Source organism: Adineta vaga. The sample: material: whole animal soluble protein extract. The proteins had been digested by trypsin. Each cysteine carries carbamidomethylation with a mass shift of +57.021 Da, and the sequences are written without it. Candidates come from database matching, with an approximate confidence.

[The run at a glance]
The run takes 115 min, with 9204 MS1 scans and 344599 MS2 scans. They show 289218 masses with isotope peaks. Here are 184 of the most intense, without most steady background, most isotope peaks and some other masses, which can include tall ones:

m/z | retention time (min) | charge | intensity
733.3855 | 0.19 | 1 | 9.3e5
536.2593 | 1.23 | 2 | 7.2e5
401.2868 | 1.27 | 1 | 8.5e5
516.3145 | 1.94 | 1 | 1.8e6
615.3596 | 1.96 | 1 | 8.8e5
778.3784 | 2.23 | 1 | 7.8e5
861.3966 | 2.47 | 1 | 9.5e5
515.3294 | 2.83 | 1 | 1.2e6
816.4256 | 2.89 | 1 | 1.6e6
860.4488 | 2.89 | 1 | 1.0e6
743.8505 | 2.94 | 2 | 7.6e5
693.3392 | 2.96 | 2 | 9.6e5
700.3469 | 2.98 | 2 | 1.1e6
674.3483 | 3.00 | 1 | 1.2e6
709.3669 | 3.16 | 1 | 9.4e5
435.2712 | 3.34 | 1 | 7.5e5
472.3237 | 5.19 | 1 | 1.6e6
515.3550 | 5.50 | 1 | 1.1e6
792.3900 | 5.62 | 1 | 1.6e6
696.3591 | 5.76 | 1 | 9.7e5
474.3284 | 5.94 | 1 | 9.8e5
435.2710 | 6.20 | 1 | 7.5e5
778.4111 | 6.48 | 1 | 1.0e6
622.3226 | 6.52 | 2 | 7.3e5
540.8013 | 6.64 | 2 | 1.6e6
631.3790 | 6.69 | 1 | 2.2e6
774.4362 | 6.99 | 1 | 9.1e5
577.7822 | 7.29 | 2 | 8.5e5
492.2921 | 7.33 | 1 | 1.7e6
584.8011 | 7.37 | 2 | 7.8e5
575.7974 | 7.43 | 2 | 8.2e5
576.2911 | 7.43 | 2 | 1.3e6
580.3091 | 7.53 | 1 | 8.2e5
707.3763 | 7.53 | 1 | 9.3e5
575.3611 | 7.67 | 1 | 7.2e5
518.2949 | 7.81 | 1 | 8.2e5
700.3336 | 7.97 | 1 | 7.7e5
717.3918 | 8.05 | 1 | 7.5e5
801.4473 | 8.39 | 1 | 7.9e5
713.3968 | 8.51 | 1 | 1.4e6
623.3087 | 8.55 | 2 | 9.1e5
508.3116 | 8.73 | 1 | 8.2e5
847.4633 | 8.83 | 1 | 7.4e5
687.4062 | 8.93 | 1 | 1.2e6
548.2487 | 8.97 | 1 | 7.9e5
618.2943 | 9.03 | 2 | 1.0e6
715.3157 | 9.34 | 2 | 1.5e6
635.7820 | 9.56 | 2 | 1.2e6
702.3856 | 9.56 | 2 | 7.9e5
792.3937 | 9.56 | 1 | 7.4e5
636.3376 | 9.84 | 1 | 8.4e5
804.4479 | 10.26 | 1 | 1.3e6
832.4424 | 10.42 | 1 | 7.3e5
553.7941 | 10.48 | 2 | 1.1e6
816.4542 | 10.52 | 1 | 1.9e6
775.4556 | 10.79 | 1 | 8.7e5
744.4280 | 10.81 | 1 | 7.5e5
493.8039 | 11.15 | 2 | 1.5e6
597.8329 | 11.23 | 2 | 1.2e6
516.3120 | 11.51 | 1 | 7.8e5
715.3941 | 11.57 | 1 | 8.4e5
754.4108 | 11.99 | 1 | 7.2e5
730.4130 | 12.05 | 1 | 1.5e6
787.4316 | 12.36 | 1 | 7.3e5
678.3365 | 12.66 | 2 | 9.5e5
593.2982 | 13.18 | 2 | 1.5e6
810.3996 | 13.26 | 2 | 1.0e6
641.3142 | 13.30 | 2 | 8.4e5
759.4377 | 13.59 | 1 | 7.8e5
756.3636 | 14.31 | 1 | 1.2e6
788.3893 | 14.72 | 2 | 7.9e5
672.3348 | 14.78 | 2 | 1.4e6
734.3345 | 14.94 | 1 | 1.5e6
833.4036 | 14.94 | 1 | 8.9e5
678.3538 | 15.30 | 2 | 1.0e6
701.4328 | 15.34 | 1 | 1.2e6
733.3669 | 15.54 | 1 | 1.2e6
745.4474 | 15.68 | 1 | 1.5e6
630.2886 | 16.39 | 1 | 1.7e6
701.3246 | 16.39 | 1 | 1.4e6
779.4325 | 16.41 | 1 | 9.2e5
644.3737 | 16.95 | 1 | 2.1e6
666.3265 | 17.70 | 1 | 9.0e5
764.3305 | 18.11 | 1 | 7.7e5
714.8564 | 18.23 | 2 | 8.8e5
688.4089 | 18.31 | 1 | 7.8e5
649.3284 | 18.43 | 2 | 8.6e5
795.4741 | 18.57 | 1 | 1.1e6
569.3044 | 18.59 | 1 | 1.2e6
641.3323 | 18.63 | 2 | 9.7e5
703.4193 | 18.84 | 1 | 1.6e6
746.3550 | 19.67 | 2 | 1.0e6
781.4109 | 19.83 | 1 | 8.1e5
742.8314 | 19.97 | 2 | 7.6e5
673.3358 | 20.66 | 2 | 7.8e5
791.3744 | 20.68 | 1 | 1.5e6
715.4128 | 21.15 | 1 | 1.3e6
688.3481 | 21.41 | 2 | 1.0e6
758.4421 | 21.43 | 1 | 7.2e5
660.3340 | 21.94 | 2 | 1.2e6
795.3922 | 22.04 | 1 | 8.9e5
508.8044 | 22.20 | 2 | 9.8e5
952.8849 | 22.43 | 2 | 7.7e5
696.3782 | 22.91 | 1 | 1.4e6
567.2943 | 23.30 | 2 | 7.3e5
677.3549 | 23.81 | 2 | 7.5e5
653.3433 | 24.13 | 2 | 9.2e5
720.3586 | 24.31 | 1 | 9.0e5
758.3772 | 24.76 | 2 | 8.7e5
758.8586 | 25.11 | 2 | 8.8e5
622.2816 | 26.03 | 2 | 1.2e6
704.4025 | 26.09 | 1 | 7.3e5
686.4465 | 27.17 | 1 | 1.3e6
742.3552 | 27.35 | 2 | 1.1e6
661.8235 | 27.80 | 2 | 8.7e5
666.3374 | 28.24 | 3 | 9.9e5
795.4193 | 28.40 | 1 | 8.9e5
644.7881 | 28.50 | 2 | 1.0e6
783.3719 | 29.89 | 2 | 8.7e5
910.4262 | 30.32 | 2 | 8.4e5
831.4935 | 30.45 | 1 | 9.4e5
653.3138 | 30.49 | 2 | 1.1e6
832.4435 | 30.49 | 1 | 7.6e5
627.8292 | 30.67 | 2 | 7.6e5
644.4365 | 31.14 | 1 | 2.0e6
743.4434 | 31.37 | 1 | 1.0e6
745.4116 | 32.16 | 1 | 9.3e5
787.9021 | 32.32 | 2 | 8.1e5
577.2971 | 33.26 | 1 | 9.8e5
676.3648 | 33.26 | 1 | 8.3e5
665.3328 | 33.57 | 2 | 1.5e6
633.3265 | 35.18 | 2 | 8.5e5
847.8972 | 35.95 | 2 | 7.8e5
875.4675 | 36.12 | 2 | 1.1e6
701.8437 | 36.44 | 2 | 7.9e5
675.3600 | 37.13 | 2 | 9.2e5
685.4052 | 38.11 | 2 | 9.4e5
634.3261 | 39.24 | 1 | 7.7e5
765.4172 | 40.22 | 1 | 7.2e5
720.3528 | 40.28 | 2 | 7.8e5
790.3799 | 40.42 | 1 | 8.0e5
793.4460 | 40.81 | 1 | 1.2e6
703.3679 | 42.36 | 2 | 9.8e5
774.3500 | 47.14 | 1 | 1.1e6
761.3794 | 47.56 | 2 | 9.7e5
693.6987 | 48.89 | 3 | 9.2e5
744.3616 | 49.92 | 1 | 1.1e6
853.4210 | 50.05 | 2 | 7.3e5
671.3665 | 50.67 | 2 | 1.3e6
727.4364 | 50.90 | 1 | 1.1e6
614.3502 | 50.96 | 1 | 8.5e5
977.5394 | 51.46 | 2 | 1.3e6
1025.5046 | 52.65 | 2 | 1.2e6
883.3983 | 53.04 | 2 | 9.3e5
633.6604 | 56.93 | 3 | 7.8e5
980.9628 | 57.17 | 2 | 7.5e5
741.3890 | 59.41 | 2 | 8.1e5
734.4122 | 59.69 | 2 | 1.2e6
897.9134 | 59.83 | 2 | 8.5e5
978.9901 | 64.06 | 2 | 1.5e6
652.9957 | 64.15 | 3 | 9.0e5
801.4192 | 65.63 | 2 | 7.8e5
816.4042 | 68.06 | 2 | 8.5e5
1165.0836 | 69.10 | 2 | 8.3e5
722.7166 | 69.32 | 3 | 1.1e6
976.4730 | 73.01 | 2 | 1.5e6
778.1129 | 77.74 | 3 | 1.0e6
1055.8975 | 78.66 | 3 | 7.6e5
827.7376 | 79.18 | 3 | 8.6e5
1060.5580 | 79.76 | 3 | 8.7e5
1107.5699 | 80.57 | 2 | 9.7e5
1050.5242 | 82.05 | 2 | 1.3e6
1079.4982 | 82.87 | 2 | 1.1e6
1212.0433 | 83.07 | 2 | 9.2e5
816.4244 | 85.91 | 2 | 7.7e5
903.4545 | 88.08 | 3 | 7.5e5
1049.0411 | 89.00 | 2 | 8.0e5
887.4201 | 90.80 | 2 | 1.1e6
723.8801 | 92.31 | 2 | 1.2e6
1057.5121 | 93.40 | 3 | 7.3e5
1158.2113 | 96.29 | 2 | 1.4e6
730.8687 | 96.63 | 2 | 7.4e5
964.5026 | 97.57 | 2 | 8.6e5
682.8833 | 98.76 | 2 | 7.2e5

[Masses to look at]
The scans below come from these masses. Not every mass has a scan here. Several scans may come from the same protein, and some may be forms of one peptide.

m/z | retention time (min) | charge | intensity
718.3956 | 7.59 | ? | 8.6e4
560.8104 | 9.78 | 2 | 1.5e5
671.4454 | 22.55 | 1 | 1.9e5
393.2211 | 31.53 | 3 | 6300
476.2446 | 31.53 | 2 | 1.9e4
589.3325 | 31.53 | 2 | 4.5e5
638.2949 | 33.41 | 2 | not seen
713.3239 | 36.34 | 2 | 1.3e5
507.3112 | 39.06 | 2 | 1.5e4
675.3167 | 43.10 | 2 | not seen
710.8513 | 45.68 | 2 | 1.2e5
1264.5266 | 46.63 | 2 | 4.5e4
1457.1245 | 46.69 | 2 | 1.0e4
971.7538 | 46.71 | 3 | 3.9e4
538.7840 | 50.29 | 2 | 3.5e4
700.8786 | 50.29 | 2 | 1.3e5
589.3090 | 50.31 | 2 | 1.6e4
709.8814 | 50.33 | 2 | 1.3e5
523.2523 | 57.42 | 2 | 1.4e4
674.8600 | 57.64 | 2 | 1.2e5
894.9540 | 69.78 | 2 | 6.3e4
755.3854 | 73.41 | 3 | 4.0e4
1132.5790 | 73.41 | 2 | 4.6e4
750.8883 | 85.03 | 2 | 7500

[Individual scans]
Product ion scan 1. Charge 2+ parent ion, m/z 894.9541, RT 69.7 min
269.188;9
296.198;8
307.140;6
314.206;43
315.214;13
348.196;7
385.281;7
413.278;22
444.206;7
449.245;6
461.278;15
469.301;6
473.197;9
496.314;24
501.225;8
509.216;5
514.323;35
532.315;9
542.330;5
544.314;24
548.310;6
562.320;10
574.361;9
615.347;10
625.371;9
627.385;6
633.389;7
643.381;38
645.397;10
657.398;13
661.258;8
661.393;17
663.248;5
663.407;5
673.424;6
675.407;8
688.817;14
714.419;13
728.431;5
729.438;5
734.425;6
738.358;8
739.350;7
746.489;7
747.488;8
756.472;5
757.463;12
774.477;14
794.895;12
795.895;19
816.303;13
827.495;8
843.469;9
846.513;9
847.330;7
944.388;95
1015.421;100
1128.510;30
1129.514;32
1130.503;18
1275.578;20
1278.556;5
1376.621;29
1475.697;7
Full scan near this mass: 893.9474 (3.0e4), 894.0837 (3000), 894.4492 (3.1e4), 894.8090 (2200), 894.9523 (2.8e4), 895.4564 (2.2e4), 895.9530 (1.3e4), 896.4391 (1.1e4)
Possible sequences:
  TVLVTFIAPWCGHCK	secure
Explained peaks:
296.198 → b3-H2O+
307.140 → y2+
314.206 → b3+
385.281 → a4+
413.278 → b4+
444.206 → y3+
461.278 → internal LVTF
496.314 → b5-H2O+
501.225 → y4+
514.323 → b5+
643.381 → b6-H2O+
661.258 → y5+
661.393 → b6+
688.817 → y11++
738.358 → y12++
756.472 → b7-H2O+
774.477 → b7+
794.895 → y13++
827.495 → b8-H2O+
847.330 → y6+
944.388 → y7+
1015.421 → y8+
1128.510 → y9+
1129.514 → y9+ 13C
1275.578 → y10+
1376.621 → y11+
1475.697 → y12+

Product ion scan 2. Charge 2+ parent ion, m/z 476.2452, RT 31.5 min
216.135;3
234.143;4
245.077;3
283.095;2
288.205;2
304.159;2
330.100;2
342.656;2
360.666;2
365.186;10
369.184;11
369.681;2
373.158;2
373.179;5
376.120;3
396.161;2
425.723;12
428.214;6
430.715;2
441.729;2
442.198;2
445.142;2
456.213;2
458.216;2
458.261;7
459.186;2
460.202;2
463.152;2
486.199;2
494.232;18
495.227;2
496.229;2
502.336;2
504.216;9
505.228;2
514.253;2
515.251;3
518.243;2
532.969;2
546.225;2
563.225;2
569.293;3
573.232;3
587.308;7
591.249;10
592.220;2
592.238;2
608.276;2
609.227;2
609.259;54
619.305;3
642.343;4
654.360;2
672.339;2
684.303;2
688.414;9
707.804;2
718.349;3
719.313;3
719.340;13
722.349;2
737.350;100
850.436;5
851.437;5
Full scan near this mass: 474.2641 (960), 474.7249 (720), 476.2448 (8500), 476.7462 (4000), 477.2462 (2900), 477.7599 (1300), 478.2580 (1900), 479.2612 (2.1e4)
Possible sequences:
  TLKDEMSK	secure
Explained peaks:
216.135 → y2-H2O+
234.143 → y2+
245.077 → internal DE
360.666 → y6-NH3++
365.186 → y3+
369.184 → y6++
376.120 → internal DEM
425.723 → y7++
458.261 → b4+
463.152 → internal DEMS
494.232 → y4+
504.216 → internal KDEM
569.293 → b5-H2O+
587.308 → b5+
591.249 → y5-H2O+
592.220 → y5-NH3+
609.259 → y5+
718.349 → b6+
719.340 → y6-H2O+
737.350 → y6+
850.436 → y7+
851.437 → y7+ 13C

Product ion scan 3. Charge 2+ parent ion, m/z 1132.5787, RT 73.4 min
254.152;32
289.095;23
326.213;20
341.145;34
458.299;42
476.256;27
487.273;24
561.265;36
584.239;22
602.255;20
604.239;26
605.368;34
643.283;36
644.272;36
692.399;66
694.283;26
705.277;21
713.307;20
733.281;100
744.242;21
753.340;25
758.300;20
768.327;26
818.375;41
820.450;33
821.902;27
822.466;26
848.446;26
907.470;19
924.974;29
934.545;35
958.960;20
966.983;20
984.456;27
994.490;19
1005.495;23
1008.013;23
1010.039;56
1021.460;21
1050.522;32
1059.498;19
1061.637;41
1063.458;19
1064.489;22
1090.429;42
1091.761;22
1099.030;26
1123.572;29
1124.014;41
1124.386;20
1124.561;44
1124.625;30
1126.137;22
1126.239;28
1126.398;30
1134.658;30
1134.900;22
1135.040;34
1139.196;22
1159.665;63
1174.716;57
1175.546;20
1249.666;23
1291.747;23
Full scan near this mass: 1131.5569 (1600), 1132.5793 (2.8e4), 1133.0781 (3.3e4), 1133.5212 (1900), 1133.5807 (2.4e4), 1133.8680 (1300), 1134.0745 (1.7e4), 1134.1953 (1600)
Possible sequences:
  MDATANELEDIKIQSFPTIK	probable
Explained peaks:
458.299 → y4+
604.239 → b6+
605.368 → y5+
692.399 → y6+
733.281 → b7+
820.450 → y7+
1050.522 → b19-H2O++
1061.637 → y9+
1090.429 → b10+
1123.572 → prec-H2O++
1174.716 → y10+

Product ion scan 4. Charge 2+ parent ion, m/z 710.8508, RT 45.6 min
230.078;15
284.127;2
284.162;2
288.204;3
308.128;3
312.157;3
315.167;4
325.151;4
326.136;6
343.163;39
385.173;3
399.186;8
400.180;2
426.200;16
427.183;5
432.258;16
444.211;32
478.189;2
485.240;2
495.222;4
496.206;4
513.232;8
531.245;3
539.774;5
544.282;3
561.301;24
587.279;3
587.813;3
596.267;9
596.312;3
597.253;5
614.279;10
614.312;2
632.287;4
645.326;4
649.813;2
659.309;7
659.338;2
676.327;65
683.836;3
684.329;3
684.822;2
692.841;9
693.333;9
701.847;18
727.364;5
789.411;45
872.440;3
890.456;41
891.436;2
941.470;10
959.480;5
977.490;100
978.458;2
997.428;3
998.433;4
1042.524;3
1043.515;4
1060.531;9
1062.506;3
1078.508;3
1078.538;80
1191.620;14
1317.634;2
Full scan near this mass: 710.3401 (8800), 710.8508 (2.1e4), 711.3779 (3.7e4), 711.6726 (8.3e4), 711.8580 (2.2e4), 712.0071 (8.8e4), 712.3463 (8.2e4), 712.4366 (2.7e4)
Possible sequences:
  NDLTSTIDEGSIR	secure
Explained peaks:
230.078 → b2+
288.204 → y2+
315.167 → a3+
325.151 → b3-H2O+
326.136 → b3-NH3+
343.163 → b3+
426.200 → b4-H2O+
427.183 → b4-NH3+
432.258 → y4+
444.211 → b4+
513.232 → b5-H2O+
531.245 → b5+
539.774 → y10++
561.301 → y5+
596.312 → y11++
614.279 → b6-H2O+
632.287 → b6+
659.309 → y6-NH3+
676.327 → y6+
701.847 → prec-H2O++
727.364 → b7-H2O+
789.411 → y7+
872.440 → y8-H2O+
890.456 → y8+
959.480 → y9-H2O+
977.490 → y9+
1060.531 → y10-H2O+
1078.538 → y10+
1191.620 → y11+

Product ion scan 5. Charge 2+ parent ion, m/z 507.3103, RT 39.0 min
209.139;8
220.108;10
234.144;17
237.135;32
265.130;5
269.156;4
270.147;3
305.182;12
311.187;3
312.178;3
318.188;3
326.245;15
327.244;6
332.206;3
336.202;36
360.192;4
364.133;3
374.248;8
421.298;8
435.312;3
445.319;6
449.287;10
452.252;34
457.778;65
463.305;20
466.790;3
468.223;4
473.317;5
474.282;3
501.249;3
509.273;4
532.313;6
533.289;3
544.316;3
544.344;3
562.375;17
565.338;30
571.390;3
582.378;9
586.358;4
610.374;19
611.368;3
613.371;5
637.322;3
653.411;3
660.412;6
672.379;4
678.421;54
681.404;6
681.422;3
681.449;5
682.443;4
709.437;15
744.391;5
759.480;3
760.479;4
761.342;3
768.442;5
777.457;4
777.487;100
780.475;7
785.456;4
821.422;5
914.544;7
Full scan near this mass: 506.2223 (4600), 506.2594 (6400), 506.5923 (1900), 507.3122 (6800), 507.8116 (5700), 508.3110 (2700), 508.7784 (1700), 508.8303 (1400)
Possible sequences:
  VHVLLFASK	secure
Explained peaks:
209.139 → a2+
234.144 → y2+
237.135 → b2+
305.182 → y3+
318.188 → b3-H2O+
326.245 → internal VLL
336.202 → b3+
449.287 → b4+
452.252 → y4+
457.778 → y8++
463.305 → internal HVLL
562.375 → b5+
565.338 → y5+
660.412 → y6-H2O+
678.421 → y6+
681.449 → a6+
709.437 → b6+
759.480 → y7-H2O+
777.487 → y7+
780.475 → b7+
914.544 → y8+

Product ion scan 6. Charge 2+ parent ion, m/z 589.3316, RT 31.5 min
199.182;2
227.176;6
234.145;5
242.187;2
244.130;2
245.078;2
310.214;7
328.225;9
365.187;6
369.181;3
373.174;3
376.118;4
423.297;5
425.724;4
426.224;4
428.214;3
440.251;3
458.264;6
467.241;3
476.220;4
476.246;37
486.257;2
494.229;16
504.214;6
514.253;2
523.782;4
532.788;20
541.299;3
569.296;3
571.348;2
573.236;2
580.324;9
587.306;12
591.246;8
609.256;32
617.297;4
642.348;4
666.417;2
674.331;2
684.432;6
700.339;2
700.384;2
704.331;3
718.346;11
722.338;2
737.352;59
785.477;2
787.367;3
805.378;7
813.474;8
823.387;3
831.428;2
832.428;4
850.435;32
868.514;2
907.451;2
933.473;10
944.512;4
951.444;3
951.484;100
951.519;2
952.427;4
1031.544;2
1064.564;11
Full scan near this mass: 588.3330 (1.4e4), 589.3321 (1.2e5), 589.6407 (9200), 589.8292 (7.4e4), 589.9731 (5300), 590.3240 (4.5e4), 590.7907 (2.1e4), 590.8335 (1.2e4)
Compared with scan 2, this peptide measures about 226.17 Da heavier. The two peak together, so the shorter may have broken off the longer in the ion source. The peaks in common include scan 2's y2+, y3+, y4+, y5+, y6+, y6++, y7+ and y7++. Moved by the same mass: that scan's b4+ to 684.432 (b6+ here), b5+ to 813.474 (b7+ here), b6+ to 944.512 (b8+ here).
Possible sequences:
  LITLKDEMSK	secure
Explained peaks:
199.182 → a2+
227.176 → b2+
234.145 → y2+
242.187 → internal LK
244.130 → internal KD
245.078 → internal DE
310.214 → b3-H2O+
328.225 → b3+
365.187 → y3+
369.181 → y6++
373.174 → internal KDE
376.118 → internal DEM
423.297 → b4-H2O+
425.724 → y7++
426.224 → y7++ 13C
458.264 → internal TLKD
467.241 → y8-H2O++
476.220 → y4-H2O+
476.246 → y8++
486.257 → internal LKDE
494.229 → y4+
504.214 → internal KDEM
523.782 → y9-H2O++
532.788 → y9++
580.324 → prec-H2O++
591.246 → y5-H2O+
609.256 → y5+
666.417 → b6-H2O+
684.432 → b6+
737.352 → y6+
785.477 → a7+
813.474 → b7+
832.428 → y7-H2O+
850.435 → y7+
933.473 → y8-H2O+
944.512 → b8+
951.484 → y8+
1031.544 → b9+
1064.564 → y9+

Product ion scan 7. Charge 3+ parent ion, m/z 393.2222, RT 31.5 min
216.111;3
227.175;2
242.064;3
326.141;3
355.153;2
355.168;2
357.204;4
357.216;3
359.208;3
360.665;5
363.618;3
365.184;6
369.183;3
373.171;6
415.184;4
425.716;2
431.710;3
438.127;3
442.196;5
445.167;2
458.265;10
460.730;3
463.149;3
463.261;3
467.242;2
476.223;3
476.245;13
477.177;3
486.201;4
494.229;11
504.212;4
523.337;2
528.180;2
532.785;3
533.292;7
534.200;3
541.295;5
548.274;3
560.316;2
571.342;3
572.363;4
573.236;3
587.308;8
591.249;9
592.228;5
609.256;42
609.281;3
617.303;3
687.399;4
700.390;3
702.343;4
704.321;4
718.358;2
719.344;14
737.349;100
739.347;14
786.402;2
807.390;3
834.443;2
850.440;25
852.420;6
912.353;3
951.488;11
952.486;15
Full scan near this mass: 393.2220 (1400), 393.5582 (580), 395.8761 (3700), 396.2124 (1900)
The same neutral mass as scan 6, at another charge and at about the same time. Recurring here: scan 6's y5+, y6+, y6++, y7+, y7++, y8+, y8++ and y9++.
Possible sequences:
  LITLKDEMSK	secure
Explained peaks:
227.175 → b2+
357.216 → internal LKD
360.665 → y6-NH3++
365.184 → y3+
369.183 → y6++
373.171 → internal KDE
425.716 → y7++
458.265 → internal TLKD
463.149 → internal DEMS
467.242 → y8-H2O++
476.223 → y4-H2O+
476.245 → y8++
494.229 → y4+
504.212 → internal KDEM
532.785 → y9++
591.249 → y5-H2O+
592.228 → y5-NH3+
609.256 → y5+
719.344 → y6-H2O+
737.349 → y6+
850.440 → y7+
951.488 → y8+

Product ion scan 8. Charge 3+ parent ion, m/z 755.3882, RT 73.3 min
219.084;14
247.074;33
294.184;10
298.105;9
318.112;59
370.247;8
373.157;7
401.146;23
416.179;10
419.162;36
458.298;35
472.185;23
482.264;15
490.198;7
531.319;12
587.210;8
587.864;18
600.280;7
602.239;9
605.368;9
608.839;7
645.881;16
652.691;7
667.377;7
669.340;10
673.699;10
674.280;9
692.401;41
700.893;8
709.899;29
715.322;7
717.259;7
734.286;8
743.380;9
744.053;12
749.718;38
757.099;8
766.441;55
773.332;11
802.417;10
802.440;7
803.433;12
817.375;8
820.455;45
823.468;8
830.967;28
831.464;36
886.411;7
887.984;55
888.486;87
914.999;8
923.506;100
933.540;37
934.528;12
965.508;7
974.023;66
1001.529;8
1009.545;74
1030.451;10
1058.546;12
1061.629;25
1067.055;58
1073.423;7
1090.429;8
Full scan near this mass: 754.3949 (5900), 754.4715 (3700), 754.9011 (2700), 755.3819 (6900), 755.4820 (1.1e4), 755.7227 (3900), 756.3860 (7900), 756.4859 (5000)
The same neutral mass as scan 3, in a different charge state and at about the same time. Recurring here: scan 3's b10+, y4+, y5+, y6+, y7+ and y9+.
Possible sequences:
  MDATANELEDIKIQSFPTIK	secure
Explained peaks:
219.084 → a2+
247.074 → b2+
294.184 → y5-H2O++
318.112 → b3+
370.247 → internal KIQ
401.146 → b4-H2O+
416.179 → internal TANE
419.162 → b4+
458.298 → y4+
472.185 → b5-H2O+
490.198 → b5+
531.319 → y9++
587.210 → b6-NH3+
587.864 → y10++
605.368 → y5+
692.401 → y6+
700.893 → y12-H2O++
709.899 → y12++
749.718 → prec-NH3+++
766.441 → y13++
802.440 → y7-H2O+
803.433 → y7-NH3+
820.455 → y7+
830.967 → y14++
831.464 → y14++ 13C
887.984 → y15++
888.486 → y15++ 13C
914.999 → y16-NH3++
923.506 → y16++
933.540 → y8+
965.508 → y17-NH3++
974.023 → y17++
1009.545 → y18++
1058.546 → y19-NH3++
1061.629 → y9+
1067.055 → y19++
1073.423 → b10-NH3+
1090.429 → b10+

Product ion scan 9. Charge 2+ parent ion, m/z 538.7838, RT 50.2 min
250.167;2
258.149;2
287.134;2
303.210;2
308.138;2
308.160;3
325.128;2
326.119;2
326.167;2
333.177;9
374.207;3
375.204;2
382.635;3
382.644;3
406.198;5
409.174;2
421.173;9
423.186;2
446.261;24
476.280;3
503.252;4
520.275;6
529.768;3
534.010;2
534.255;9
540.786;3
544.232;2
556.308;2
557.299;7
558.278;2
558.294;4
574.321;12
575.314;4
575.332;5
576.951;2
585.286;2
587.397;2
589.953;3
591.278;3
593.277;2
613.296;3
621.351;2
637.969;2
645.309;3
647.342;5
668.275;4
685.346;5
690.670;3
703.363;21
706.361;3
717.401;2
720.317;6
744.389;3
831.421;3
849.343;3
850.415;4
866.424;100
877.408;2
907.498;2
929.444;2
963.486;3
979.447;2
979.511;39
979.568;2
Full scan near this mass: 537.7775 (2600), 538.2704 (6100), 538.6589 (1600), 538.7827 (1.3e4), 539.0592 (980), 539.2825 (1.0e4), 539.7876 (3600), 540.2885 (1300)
Possible sequences:
  PIYEQLGEK	secure
Explained peaks:
333.177 → y3+
374.207 → b3+
406.198 → internal IYE
421.173 → internal YEQ
446.261 → y4+
503.252 → b4+
534.255 → internal IYEQ
556.308 → y5-H2O+
557.299 → y5-NH3+
574.321 → y5+
613.296 → b5-H2O+
685.346 → y6-H2O+
703.363 → y6+
744.389 → b6+
866.424 → y7+
979.511 → y8+

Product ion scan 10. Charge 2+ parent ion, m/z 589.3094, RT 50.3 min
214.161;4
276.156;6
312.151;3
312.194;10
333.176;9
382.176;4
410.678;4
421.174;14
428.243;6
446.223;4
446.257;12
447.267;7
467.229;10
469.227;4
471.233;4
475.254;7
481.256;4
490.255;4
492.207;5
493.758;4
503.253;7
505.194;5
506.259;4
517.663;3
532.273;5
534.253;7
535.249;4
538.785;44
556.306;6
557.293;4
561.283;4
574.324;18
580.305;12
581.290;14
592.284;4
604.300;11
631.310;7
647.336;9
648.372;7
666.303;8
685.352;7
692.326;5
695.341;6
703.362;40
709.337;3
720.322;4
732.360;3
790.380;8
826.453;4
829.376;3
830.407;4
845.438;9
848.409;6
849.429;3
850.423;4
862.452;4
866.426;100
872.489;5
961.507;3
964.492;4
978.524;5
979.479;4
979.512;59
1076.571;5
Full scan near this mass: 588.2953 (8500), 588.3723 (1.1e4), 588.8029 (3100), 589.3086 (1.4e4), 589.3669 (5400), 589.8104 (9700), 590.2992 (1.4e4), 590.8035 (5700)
Relative to scan 9, this peptide measures about 101.05 Da heavier. The two peak together, so the shorter may have broken off the longer in the ion source. The peaks in common include that scan's y3+, y4+, y5+, y6+, y7+ and y8+. Shifted by that mass: that scan's b3+ to 475.254 (b4+ here), b4+ to 604.300 (b5+ here), b6+ to 845.438 (b7+ here).
Possible sequences:
  TPIYEQLGEK	secure
Explained peaks:
276.156 → y2+
312.194 → b3+
333.176 → y3+
421.174 → internal YEQ
428.243 → y4-H2O+
446.257 → y4+
475.254 → b4+
481.256 → y8-H2O++
490.255 → y8++
503.253 → internal PIYE
534.253 → internal IYEQ
538.785 → y9++
556.306 → y5-H2O+
557.293 → y5-NH3+
574.324 → y5+
580.305 → prec-H2O++
604.300 → b5+
631.310 → internal PIYEQ
685.352 → y6-H2O+
703.362 → y6+
732.360 → b6+
845.438 → b7+
848.409 → y7-H2O+
866.426 → y7+
961.507 → y8-H2O+
979.512 → y8+
1076.571 → y9+

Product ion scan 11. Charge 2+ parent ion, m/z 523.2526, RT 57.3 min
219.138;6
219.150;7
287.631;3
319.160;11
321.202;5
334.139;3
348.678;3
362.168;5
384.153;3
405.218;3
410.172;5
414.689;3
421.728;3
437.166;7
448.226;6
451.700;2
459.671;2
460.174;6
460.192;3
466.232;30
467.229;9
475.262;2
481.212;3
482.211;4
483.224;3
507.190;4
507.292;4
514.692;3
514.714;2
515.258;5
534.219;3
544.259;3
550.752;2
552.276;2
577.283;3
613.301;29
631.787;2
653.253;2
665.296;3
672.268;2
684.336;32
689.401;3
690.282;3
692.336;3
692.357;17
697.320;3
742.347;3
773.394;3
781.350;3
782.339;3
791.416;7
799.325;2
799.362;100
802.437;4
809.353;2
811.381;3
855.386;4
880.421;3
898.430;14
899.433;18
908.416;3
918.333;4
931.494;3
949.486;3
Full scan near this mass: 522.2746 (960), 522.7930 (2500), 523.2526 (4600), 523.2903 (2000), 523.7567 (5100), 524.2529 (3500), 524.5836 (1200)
Possible sequences:
  FVDAFFDGK	secure
Explained peaks:
219.150 → a2+
319.160 → y3+
334.139 → internal DAF
362.168 → b3+
410.172 → internal FFD
448.226 → y4-H2O+
466.232 → y4+
481.212 → internal DAFF
613.301 → y5+
684.336 → y6+
781.350 → y7-H2O+
782.339 → y7-NH3+
799.362 → y7+
880.421 → y8-H2O+
898.430 → y8+

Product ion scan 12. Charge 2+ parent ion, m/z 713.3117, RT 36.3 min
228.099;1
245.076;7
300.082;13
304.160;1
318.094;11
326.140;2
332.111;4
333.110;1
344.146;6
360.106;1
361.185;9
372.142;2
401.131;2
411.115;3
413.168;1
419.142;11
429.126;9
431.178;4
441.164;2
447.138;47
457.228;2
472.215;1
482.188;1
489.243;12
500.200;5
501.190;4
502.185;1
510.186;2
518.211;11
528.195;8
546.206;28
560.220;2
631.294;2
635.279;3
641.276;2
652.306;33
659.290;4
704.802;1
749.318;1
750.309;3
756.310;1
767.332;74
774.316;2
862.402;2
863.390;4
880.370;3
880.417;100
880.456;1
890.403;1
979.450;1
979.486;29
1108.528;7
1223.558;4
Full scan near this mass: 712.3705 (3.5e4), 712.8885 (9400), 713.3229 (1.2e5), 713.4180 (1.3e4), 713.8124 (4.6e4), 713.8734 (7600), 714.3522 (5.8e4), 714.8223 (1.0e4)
Possible sequences:
  DSDEVIDYQGER	secure
Explained peaks:
245.076 → internal DE
300.082 → b3-H2O+
304.160 → y2+
318.094 → b3+
332.111 → internal SDE
344.146 → internal DEV
361.185 → y3+
419.142 → a4+
429.126 → b4-H2O+
431.178 → internal SDEV
447.138 → b4+
457.228 → internal DEVI
472.215 → y4-NH3+
489.243 → y4+
518.211 → a5+
528.195 → b5-H2O+
546.206 → b5+
631.294 → a6+
635.279 → y5-NH3+
641.276 → b6-H2O+
652.306 → y5+
659.290 → b6+
704.802 → prec-NH3++
749.318 → y6-H2O+
750.309 → y6-NH3+
756.310 → b7-H2O+
767.332 → y6+
774.316 → b7+
862.402 → y7-H2O+
863.390 → y7-NH3+
880.417 → y7+
979.486 → y8+
1108.528 → y9+
1223.558 → y10+

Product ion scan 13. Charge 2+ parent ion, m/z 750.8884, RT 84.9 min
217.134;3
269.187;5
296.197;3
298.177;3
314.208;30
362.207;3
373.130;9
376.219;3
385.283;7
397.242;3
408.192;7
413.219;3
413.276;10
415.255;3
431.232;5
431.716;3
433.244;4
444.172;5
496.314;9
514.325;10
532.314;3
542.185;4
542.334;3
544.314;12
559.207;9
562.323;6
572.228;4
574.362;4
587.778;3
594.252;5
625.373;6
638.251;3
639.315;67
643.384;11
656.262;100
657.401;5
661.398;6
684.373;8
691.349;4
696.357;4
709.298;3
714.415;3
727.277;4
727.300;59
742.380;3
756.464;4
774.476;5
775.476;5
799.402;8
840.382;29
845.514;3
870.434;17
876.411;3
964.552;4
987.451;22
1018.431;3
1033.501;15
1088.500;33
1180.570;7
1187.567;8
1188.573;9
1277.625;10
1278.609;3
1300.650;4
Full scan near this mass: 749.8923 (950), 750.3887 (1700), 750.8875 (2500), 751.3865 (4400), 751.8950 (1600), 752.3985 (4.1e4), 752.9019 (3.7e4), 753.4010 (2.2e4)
Relative to scan 1, this peptide measures about 288.13 Da lighter. The peaks in common include scan 1's b3+, b4+, b5+, b6+ and b7+. Shifted by that mass: scan 1's y5+ to 373.130 (y3+ here), y6+ to 559.207 (y4+ here), y7+ to 656.262 (y5+ here), y8+ to 727.300 (y6+ here), y9+ to 840.382 (y7+ here).
Possible sequences:
  TVLVTFIAPWCGH	secure
Explained peaks:
296.197 → b3-H2O+
314.208 → b3+
362.207 → internal TFI
373.130 → y3+
385.283 → a4+
413.276 → b4+
433.244 → internal TFIA
444.172 → internal PWC
496.314 → b5-H2O+
514.325 → b5+
559.207 → y4+
643.384 → b6-H2O+
656.262 → y5+
661.398 → b6+
727.300 → y6+
742.380 → prec-NH3++
756.464 → b7-H2O+
774.476 → b7+
840.382 → y7+
845.514 → b8+
987.451 → y8+
1088.500 → y9+
1187.567 → y10+
1188.573 → y10+ 13C
1300.650 → y11+

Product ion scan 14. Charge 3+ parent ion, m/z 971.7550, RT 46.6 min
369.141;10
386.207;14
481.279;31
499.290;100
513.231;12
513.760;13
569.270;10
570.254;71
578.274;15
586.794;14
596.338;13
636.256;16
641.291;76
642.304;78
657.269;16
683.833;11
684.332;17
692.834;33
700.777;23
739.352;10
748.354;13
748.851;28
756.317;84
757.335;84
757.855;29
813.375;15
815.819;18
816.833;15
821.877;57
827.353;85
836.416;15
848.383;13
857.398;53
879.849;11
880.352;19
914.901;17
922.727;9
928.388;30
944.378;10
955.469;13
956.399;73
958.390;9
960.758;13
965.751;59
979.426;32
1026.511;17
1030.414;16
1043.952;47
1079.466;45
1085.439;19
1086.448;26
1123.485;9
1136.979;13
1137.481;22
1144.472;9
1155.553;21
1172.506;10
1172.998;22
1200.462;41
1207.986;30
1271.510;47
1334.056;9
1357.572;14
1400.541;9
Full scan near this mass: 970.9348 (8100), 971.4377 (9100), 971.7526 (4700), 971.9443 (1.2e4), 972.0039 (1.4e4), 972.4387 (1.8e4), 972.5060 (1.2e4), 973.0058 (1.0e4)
Possible sequences:
  EAGKIPEETAEQTEEADEEADAGHEDL	secure
Explained peaks:
386.207 → b4+
481.279 → b5-H2O+
499.290 → b5+
513.231 → y4+
513.760 → b10++
569.270 → b11-H2O++
570.254 → y5+
578.274 → b11++
596.338 → b6+
636.256 → y12++
641.291 → y6+
642.304 → b12++
657.269 → internal PEETAE
683.833 → b13-H2O++
684.332 → b13-NH3++
692.834 → b13++
700.777 → y13++
748.354 → b14-H2O++
748.851 → b14-NH3++
756.317 → y7+
813.375 → b15-NH3++
815.819 → y15++
821.877 → b15++
827.353 → y8+
836.416 → b8-H2O+
848.383 → b16-H2O++
857.398 → b16++
879.849 → y16++
880.352 → y16++ 13C
914.901 → b17++
944.378 → y17++
955.469 → b9+
956.399 → y9+
965.751 → prec-H2O+++
979.426 → b18++
1026.511 → b10+
1030.414 → y19++
1043.952 → b19++
1079.466 → b20++
1085.439 → y10+
1136.979 → b21++
1137.481 → b21++ 13C
1155.553 → b11+
1172.506 → b22++
1172.998 → b22++ 13C
1200.462 → y11+
1207.986 → y22++
1271.510 → y12+
1334.056 → b25++
1400.541 → y13+

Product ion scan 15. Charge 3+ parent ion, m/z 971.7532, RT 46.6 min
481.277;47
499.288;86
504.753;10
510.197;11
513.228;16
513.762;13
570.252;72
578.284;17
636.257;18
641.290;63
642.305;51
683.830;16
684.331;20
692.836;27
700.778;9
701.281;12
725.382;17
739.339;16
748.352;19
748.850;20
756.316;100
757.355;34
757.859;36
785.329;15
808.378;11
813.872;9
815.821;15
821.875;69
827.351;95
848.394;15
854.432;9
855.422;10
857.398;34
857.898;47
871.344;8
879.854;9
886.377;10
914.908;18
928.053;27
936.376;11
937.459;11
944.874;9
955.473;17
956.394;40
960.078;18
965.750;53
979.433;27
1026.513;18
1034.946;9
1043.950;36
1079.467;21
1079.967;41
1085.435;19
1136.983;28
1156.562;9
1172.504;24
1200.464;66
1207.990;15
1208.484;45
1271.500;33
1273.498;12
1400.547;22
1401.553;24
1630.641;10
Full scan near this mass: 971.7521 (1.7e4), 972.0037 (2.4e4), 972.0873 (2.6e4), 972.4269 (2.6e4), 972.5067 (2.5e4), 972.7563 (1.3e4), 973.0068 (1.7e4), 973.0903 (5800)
The same precursor as scan 14 and at about the same time. The peaks in common include scan 14's y11+, y12+, y12++, y13+, y13++, y15++, y16++ and y22++.
Possible sequences:
  EAGKIPEETAEQTEEADEEADAGHEDL	secure
Explained peaks:
481.277 → b5-H2O+
499.288 → b5+
504.753 → b10-H2O++
513.228 → y4+
513.762 → b10++
570.252 → y5+
578.284 → b11++
636.257 → y12++
641.290 → y6+
642.305 → b12++
683.830 → b13-H2O++
684.331 → b13-NH3++
692.836 → b13++
700.778 → y13++
701.281 → y13++ 13C
725.382 → b7+
748.352 → b14-H2O++
748.850 → b14-NH3++
756.316 → y7+
757.355 → b14++
757.859 → b14++ 13C
815.821 → y15++
821.875 → b15++
827.351 → y8+
848.394 → b16-H2O++
854.432 → b8+
857.398 → b16++
857.898 → b16++ 13C
871.344 → y16-NH3++
879.854 → y16++
914.908 → b17++
937.459 → b9-H2O+
955.473 → b9+
956.394 → y9+
965.750 → prec-H2O+++
979.433 → b18++
1026.513 → b10+
1034.946 → b19-H2O++
1043.950 → b19++
1079.467 → b20++
1079.967 → b20++ 13C
1085.435 → y10+
1136.983 → b21++
1172.504 → b22++
1200.464 → y11+
1207.990 → y22++
1271.500 → y12+
1400.547 → y13+
1401.553 → y13+ 13C
1630.641 → y15+

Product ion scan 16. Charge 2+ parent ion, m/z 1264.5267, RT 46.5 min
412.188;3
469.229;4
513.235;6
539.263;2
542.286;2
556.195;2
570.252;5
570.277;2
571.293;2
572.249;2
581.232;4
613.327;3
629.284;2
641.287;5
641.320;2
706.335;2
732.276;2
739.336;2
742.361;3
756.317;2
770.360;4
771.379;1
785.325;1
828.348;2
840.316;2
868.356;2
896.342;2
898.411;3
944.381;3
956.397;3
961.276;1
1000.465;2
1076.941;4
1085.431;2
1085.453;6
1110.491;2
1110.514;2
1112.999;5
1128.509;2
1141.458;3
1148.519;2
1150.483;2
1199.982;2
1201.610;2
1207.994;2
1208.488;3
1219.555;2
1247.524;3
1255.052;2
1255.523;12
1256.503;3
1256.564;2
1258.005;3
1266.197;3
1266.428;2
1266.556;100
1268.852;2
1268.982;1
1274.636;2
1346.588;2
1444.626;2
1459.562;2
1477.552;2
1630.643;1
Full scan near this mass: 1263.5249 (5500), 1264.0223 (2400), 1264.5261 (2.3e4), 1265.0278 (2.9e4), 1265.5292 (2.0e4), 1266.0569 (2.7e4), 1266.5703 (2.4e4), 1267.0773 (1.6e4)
Relative to scan 15, this peptide measures about 385.20 Da lighter. The peaks in common include that scan's y4+, y5+, y6+, y7+, y9+, y10+, y15+ and y22++. Moved by the same mass: that scan's b8+ to 469.229 (b4+ here), b9+ to 570.277 (b5+ here), b10+ to 641.320 (b6+ here).
Possible sequences:
  IPEETAEQTEEADEEADAGHEDL	secure
Explained peaks:
469.229 → b4+
513.235 → y4+
542.286 → a5+
570.252 → y5+
570.277 → b5+
641.287 → y6+
641.320 → b6+
742.361 → a7+
756.317 → y7+
770.360 → b7+
898.411 → b8+
944.381 → y17++
956.397 → y9+
1076.941 → b20++
1085.431 → y10+
1110.491 → b10-H2O+
1128.509 → b10+
1141.458 → b21++
1207.994 → y22++
1208.488 → y22++ 13C
1255.523 → prec-H2O++
1630.643 → y15+

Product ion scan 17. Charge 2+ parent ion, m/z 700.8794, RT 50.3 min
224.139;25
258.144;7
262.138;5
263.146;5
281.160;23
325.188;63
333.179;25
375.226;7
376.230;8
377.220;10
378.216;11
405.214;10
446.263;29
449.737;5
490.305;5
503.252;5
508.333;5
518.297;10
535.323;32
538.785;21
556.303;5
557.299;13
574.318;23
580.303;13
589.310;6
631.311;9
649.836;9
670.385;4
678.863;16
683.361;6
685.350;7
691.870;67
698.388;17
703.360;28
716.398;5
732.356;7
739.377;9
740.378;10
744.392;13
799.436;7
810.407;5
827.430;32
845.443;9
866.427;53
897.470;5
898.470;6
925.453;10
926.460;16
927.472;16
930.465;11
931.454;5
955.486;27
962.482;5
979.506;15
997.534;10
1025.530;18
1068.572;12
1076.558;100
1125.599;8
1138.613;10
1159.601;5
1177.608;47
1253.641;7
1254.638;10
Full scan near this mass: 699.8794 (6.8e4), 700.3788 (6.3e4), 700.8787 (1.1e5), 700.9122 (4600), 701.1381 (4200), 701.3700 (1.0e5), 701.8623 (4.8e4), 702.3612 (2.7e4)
Possible sequences: no reliable match

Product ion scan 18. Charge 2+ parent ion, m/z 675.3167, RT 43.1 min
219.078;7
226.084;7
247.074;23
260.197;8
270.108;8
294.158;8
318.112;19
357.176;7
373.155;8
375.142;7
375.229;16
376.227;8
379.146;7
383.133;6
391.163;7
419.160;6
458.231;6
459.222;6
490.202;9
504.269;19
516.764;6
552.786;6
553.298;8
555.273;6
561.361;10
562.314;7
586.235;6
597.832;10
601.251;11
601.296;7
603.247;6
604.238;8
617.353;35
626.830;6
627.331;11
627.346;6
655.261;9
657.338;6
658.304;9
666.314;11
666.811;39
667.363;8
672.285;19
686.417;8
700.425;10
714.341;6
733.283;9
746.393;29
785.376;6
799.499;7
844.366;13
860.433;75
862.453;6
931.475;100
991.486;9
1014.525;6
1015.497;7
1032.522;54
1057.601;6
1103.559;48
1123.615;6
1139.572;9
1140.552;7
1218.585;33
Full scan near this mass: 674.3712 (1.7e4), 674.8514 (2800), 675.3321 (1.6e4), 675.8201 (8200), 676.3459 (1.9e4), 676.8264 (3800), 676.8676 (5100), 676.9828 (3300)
Compared with scan 8, this peptide measures about 914.52 Da lighter. Shared peaks include scan 8's b2+, b3+, b4+ and b5+. Moved by the same mass, divided by the ion's charge: scan 8's y17++ to 516.764 (y9++ here).
Possible sequences:
  MDATANELEDIK	secure
Explained peaks:
219.078 → a2+
247.074 → b2+
260.197 → y2+
318.112 → b3+
357.176 → internal NEL
375.229 → y3+
391.163 → a4+
419.160 → b4+
490.202 → b5+
504.269 → y4+
516.764 → y9++
586.235 → b6-H2O+
604.238 → b6+
617.353 → y5+
666.314 → prec-H2O++
733.283 → b7+
746.393 → y6+
860.433 → y7+
931.475 → y8+
1015.497 → y9-NH3+
1032.522 → y9+
1103.559 → y10+
1218.585 → y11+

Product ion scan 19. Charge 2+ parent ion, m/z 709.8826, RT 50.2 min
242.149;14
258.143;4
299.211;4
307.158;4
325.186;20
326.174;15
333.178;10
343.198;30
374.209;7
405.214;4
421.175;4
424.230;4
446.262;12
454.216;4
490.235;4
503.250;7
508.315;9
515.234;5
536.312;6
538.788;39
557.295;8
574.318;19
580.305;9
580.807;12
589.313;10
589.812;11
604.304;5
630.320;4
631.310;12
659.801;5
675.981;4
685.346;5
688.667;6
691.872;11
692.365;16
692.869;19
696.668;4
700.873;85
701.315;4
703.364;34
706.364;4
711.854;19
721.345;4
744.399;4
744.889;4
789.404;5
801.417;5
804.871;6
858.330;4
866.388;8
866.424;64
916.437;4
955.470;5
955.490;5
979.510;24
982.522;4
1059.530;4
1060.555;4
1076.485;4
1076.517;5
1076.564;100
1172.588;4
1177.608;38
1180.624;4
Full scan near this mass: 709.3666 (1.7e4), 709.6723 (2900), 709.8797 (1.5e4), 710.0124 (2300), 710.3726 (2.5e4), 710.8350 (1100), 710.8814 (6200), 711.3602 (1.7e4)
Against scan 10, the neutral mass is about 241.15 Da heavier. The two peak together, so the shorter may have broken off the longer in the ion source. The peaks in common include that scan's y3+, y4+, y5+, y6+, y7+, y8+, y9+ and y9++.
Possible sequences:
  QLTPIYEQLGEK	secure
Explained peaks:
242.149 → b2+
258.143 → y2-H2O+
325.186 → b3-H2O+
326.174 → b3-NH3+
333.178 → y3+
343.198 → b3+
374.209 → internal PIY
421.175 → internal YEQ
446.262 → y4+
503.250 → internal PIYE
536.312 → b5-NH3+
538.788 → y9++
557.295 → y5-NH3+
574.318 → y5+
580.305 → y10-H2O++
580.807 → y10-H2O++ 13C
589.313 → y10++
589.812 → y10++ 13C
631.310 → internal PIYEQ
685.346 → y6-H2O+
700.873 → prec-H2O++
703.364 → y6+
744.399 → internal PIYEQL
866.424 → y7+
955.490 → b8-H2O+
979.510 → y8+
1059.530 → y9-NH3+
1076.564 → y9+
1177.608 → y10+

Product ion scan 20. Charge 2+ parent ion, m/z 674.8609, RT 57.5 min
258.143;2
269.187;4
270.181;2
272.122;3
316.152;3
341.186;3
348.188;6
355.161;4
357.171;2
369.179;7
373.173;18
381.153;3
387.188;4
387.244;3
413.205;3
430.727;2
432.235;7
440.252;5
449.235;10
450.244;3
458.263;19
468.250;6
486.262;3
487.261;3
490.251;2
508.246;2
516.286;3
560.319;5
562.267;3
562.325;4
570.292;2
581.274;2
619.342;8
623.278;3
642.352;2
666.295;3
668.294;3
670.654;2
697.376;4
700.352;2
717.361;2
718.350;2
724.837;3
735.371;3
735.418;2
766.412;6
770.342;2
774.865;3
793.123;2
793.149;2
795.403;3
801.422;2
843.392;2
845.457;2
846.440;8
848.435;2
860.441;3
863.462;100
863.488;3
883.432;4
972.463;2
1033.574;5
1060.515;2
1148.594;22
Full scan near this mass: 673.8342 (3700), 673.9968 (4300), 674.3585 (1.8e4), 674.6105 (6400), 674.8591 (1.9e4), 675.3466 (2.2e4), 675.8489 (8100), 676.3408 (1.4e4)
Possible sequences:
  TVDGIPFGITSNK	secure
Explained peaks:
316.152 → b3+
348.188 → y3+
355.161 → b4-H2O+
373.173 → b4+
432.235 → y8++
449.235 → y4+
458.263 → a5+
468.250 → b5-H2O+
486.262 → b5+
516.286 → internal PFGIT
562.325 → y5+
619.342 → y6+
766.412 → y7+
845.457 → y8-H2O+
846.440 → y8-NH3+
863.462 → y8+
1033.574 → y10+
1148.594 → y11+

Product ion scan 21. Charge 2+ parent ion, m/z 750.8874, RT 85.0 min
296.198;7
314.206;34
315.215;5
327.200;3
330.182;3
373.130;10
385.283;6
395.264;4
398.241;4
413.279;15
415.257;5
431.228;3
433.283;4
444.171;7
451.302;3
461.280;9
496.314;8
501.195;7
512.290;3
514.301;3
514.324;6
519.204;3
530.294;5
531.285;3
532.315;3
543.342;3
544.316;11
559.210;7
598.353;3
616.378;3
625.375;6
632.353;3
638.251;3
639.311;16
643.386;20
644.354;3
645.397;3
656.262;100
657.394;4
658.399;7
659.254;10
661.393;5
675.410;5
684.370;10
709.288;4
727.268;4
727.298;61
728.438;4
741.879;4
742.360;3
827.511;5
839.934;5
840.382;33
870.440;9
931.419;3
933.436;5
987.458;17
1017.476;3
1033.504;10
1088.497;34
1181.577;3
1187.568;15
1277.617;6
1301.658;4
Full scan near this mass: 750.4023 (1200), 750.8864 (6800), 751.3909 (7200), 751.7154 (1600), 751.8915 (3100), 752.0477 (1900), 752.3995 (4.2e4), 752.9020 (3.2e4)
The same precursor as scan 13 and at about the same time. Recurring here: that scan's y3+, y4+, y5+, y6+, y7+, y8+, y9+ and y10+.
Possible sequences:
  TVLVTFIAPWCGH	secure
Explained peaks:
296.198 → b3-H2O+
314.206 → b3+
373.130 → y3+
385.283 → a4+
395.264 → b4-H2O+
413.279 → b4+
444.171 → internal PWC
461.280 → internal LVTF
496.314 → b5-H2O+
501.195 → internal PWCG
514.324 → b5+
559.210 → y4+
643.386 → b6-H2O+
656.262 → y5+
661.393 → b6+
727.298 → y6+
741.879 → prec-H2O++
827.511 → b8-H2O+
840.382 → y7+
987.458 → y8+
1088.497 → y9+
1187.568 → y10+

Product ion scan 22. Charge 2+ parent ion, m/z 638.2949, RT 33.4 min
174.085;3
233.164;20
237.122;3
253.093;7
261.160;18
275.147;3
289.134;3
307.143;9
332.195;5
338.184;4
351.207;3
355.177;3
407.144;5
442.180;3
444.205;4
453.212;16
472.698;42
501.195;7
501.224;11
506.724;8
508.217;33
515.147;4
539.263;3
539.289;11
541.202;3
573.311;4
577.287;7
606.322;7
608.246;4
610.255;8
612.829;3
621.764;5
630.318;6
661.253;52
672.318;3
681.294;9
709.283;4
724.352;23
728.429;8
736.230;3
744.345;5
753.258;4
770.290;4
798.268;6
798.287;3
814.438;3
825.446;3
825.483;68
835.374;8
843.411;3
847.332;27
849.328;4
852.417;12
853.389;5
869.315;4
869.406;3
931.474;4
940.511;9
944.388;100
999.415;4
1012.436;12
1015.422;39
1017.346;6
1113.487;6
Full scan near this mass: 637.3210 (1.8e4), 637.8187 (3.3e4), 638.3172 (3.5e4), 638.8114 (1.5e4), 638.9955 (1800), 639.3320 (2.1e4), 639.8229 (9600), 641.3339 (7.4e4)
Against scan 1, this peptide measures about 513.32 Da lighter. Recurring here: scan 1's y2+, y3+, y4+, y5+, y6+, y7+ and y8+. Moved by the same mass: scan 1's b7+ to 261.160 (b2+ here).
Possible sequences:
  FIAPWCGHCK	secure
Explained peaks:
233.164 → a2+
261.160 → b2+
289.134 → y2-H2O+
307.143 → y2+
332.195 → b3+
355.177 → internal APW
444.205 → y3+
472.698 → y7++
501.195 → internal PWCG
501.224 → y4+
508.217 → y8++
515.147 → internal CGHC
541.202 → internal WCGH
661.253 → y5+
847.332 → y6+
944.388 → y7+
1015.422 → y8+

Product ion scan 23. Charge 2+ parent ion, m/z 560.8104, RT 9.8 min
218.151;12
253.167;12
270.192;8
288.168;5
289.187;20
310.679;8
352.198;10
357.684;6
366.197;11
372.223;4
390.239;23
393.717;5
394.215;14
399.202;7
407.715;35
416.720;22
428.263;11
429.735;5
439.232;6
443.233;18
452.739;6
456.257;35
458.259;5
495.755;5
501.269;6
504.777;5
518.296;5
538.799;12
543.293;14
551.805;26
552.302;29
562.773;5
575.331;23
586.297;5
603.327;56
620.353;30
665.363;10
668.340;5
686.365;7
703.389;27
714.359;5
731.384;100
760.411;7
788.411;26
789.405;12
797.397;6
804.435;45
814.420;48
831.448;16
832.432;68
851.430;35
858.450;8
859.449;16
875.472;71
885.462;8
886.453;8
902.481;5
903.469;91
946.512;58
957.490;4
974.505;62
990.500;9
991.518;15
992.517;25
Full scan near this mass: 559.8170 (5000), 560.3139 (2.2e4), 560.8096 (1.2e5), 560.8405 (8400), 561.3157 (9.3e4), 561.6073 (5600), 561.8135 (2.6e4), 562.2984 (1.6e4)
Possible sequences:
  LRGEFQTAAK	secure
Explained peaks:
218.151 → y2+
253.167 → b2-NH3+
270.192 → b2+
289.187 → y3+
357.684 → b6-NH3++
366.197 → b6++
372.223 → y4-H2O+
390.239 → y4+
407.715 → b7-H2O++
416.720 → b7++
428.263 → a4+
439.232 → b4-NH3+
443.233 → b8-H2O++
456.257 → b4+
495.755 → y9-NH3++
501.269 → y5-NH3+
518.296 → y5+
551.805 → prec-H2O++
552.302 → prec-NH3++
575.331 → a5+
586.297 → b5-NH3+
603.327 → b5+
665.363 → y6+
703.389 → a6+
714.359 → b6-NH3+
731.384 → b6+
804.435 → a7+
814.420 → b7-H2O+
832.432 → b7+
851.430 → y8+
875.472 → a8+
885.462 → b8-H2O+
903.469 → b8+
946.512 → a9+
957.490 → b9-NH3+
974.505 → b9+
990.500 → y9-NH3+

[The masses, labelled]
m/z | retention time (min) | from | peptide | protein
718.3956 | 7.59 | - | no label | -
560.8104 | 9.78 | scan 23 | LRGEFQTAAK | Protein disulfide-isomerase (A0A815LE50)
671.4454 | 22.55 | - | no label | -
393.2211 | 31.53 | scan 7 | LITLKDEMSK | Protein disulfide-isomerase (A0A815LE50)
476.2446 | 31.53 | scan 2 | TLKDEMSK | Protein disulfide-isomerase (A0A815LE50)
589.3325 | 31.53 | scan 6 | LITLKDEMSK | Protein disulfide-isomerase (A0A815LE50)
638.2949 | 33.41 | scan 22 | FIAPWCGHCK | Protein disulfide-isomerase (A0A815LE50)
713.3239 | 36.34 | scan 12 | DSDEVIDYQGER | Protein disulfide-isomerase (A0A815LE50)
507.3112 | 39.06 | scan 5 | VHVLLFASK | Protein disulfide-isomerase (A0A815LE50)
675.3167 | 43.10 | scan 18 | MDATANELEDIK | Protein disulfide-isomerase (A0A815LE50)
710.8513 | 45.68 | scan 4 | NDLTSTIDEGSIR | Protein disulfide-isomerase (A0A815LE50)
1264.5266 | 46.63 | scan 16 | IPEETAEQTEEADEEADAGHEDL | Protein disulfide-isomerase (A0A815LE50)
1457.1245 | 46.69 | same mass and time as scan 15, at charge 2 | EAGKIPEETAEQTEEADEEADAGHEDL | Protein disulfide-isomerase (A0A815LE50)
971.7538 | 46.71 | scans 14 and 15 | EAGKIPEETAEQTEEADEEADAGHEDL | Protein disulfide-isomerase (A0A815LE50)
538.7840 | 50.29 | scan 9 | PIYEQLGEK | Protein disulfide-isomerase (A0A815LE50)
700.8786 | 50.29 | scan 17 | no label | -
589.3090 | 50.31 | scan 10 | TPIYEQLGEK | Protein disulfide-isomerase (A0A815LE50)
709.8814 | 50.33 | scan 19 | QLTPIYEQLGEK | Protein disulfide-isomerase (A0A815LE50)
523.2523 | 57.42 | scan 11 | FVDAFFDGK | Protein disulfide-isomerase (A0A815LE50)
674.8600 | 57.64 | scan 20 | TVDGIPFGITSNK | Protein disulfide-isomerase (A0A815LE50)
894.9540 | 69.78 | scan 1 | TVLVTFIAPWCGHCK | Protein disulfide-isomerase (A0A815LE50)
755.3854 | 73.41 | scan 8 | MDATANELEDIKIQSFPTIK | Protein disulfide-isomerase (A0A815LE50)
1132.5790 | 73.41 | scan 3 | MDATANELEDIKIQSFPTIK | Protein disulfide-isomerase (A0A815LE50)
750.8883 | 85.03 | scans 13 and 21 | TVLVTFIAPWCGH | Protein disulfide-isomerase (A0A815LE50)

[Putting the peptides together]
- Scans 1, 2, 3, 4, 5, 6, 7, 8, 9, 10, 11, 12, 13, 14, 15, 16, 18, 19, 20, 21, 22 and 23: 18 peptides of Protein disulfide-isomerase (XAT740_LOCUS34253, A0A815LE50, Adineta ricciae). These scans cover residues 184-196, 238-250, 279-287, 295-304, 341-350, 366-374, 411-437, 449-468, 473-484 and 499-525 of its 525 residues.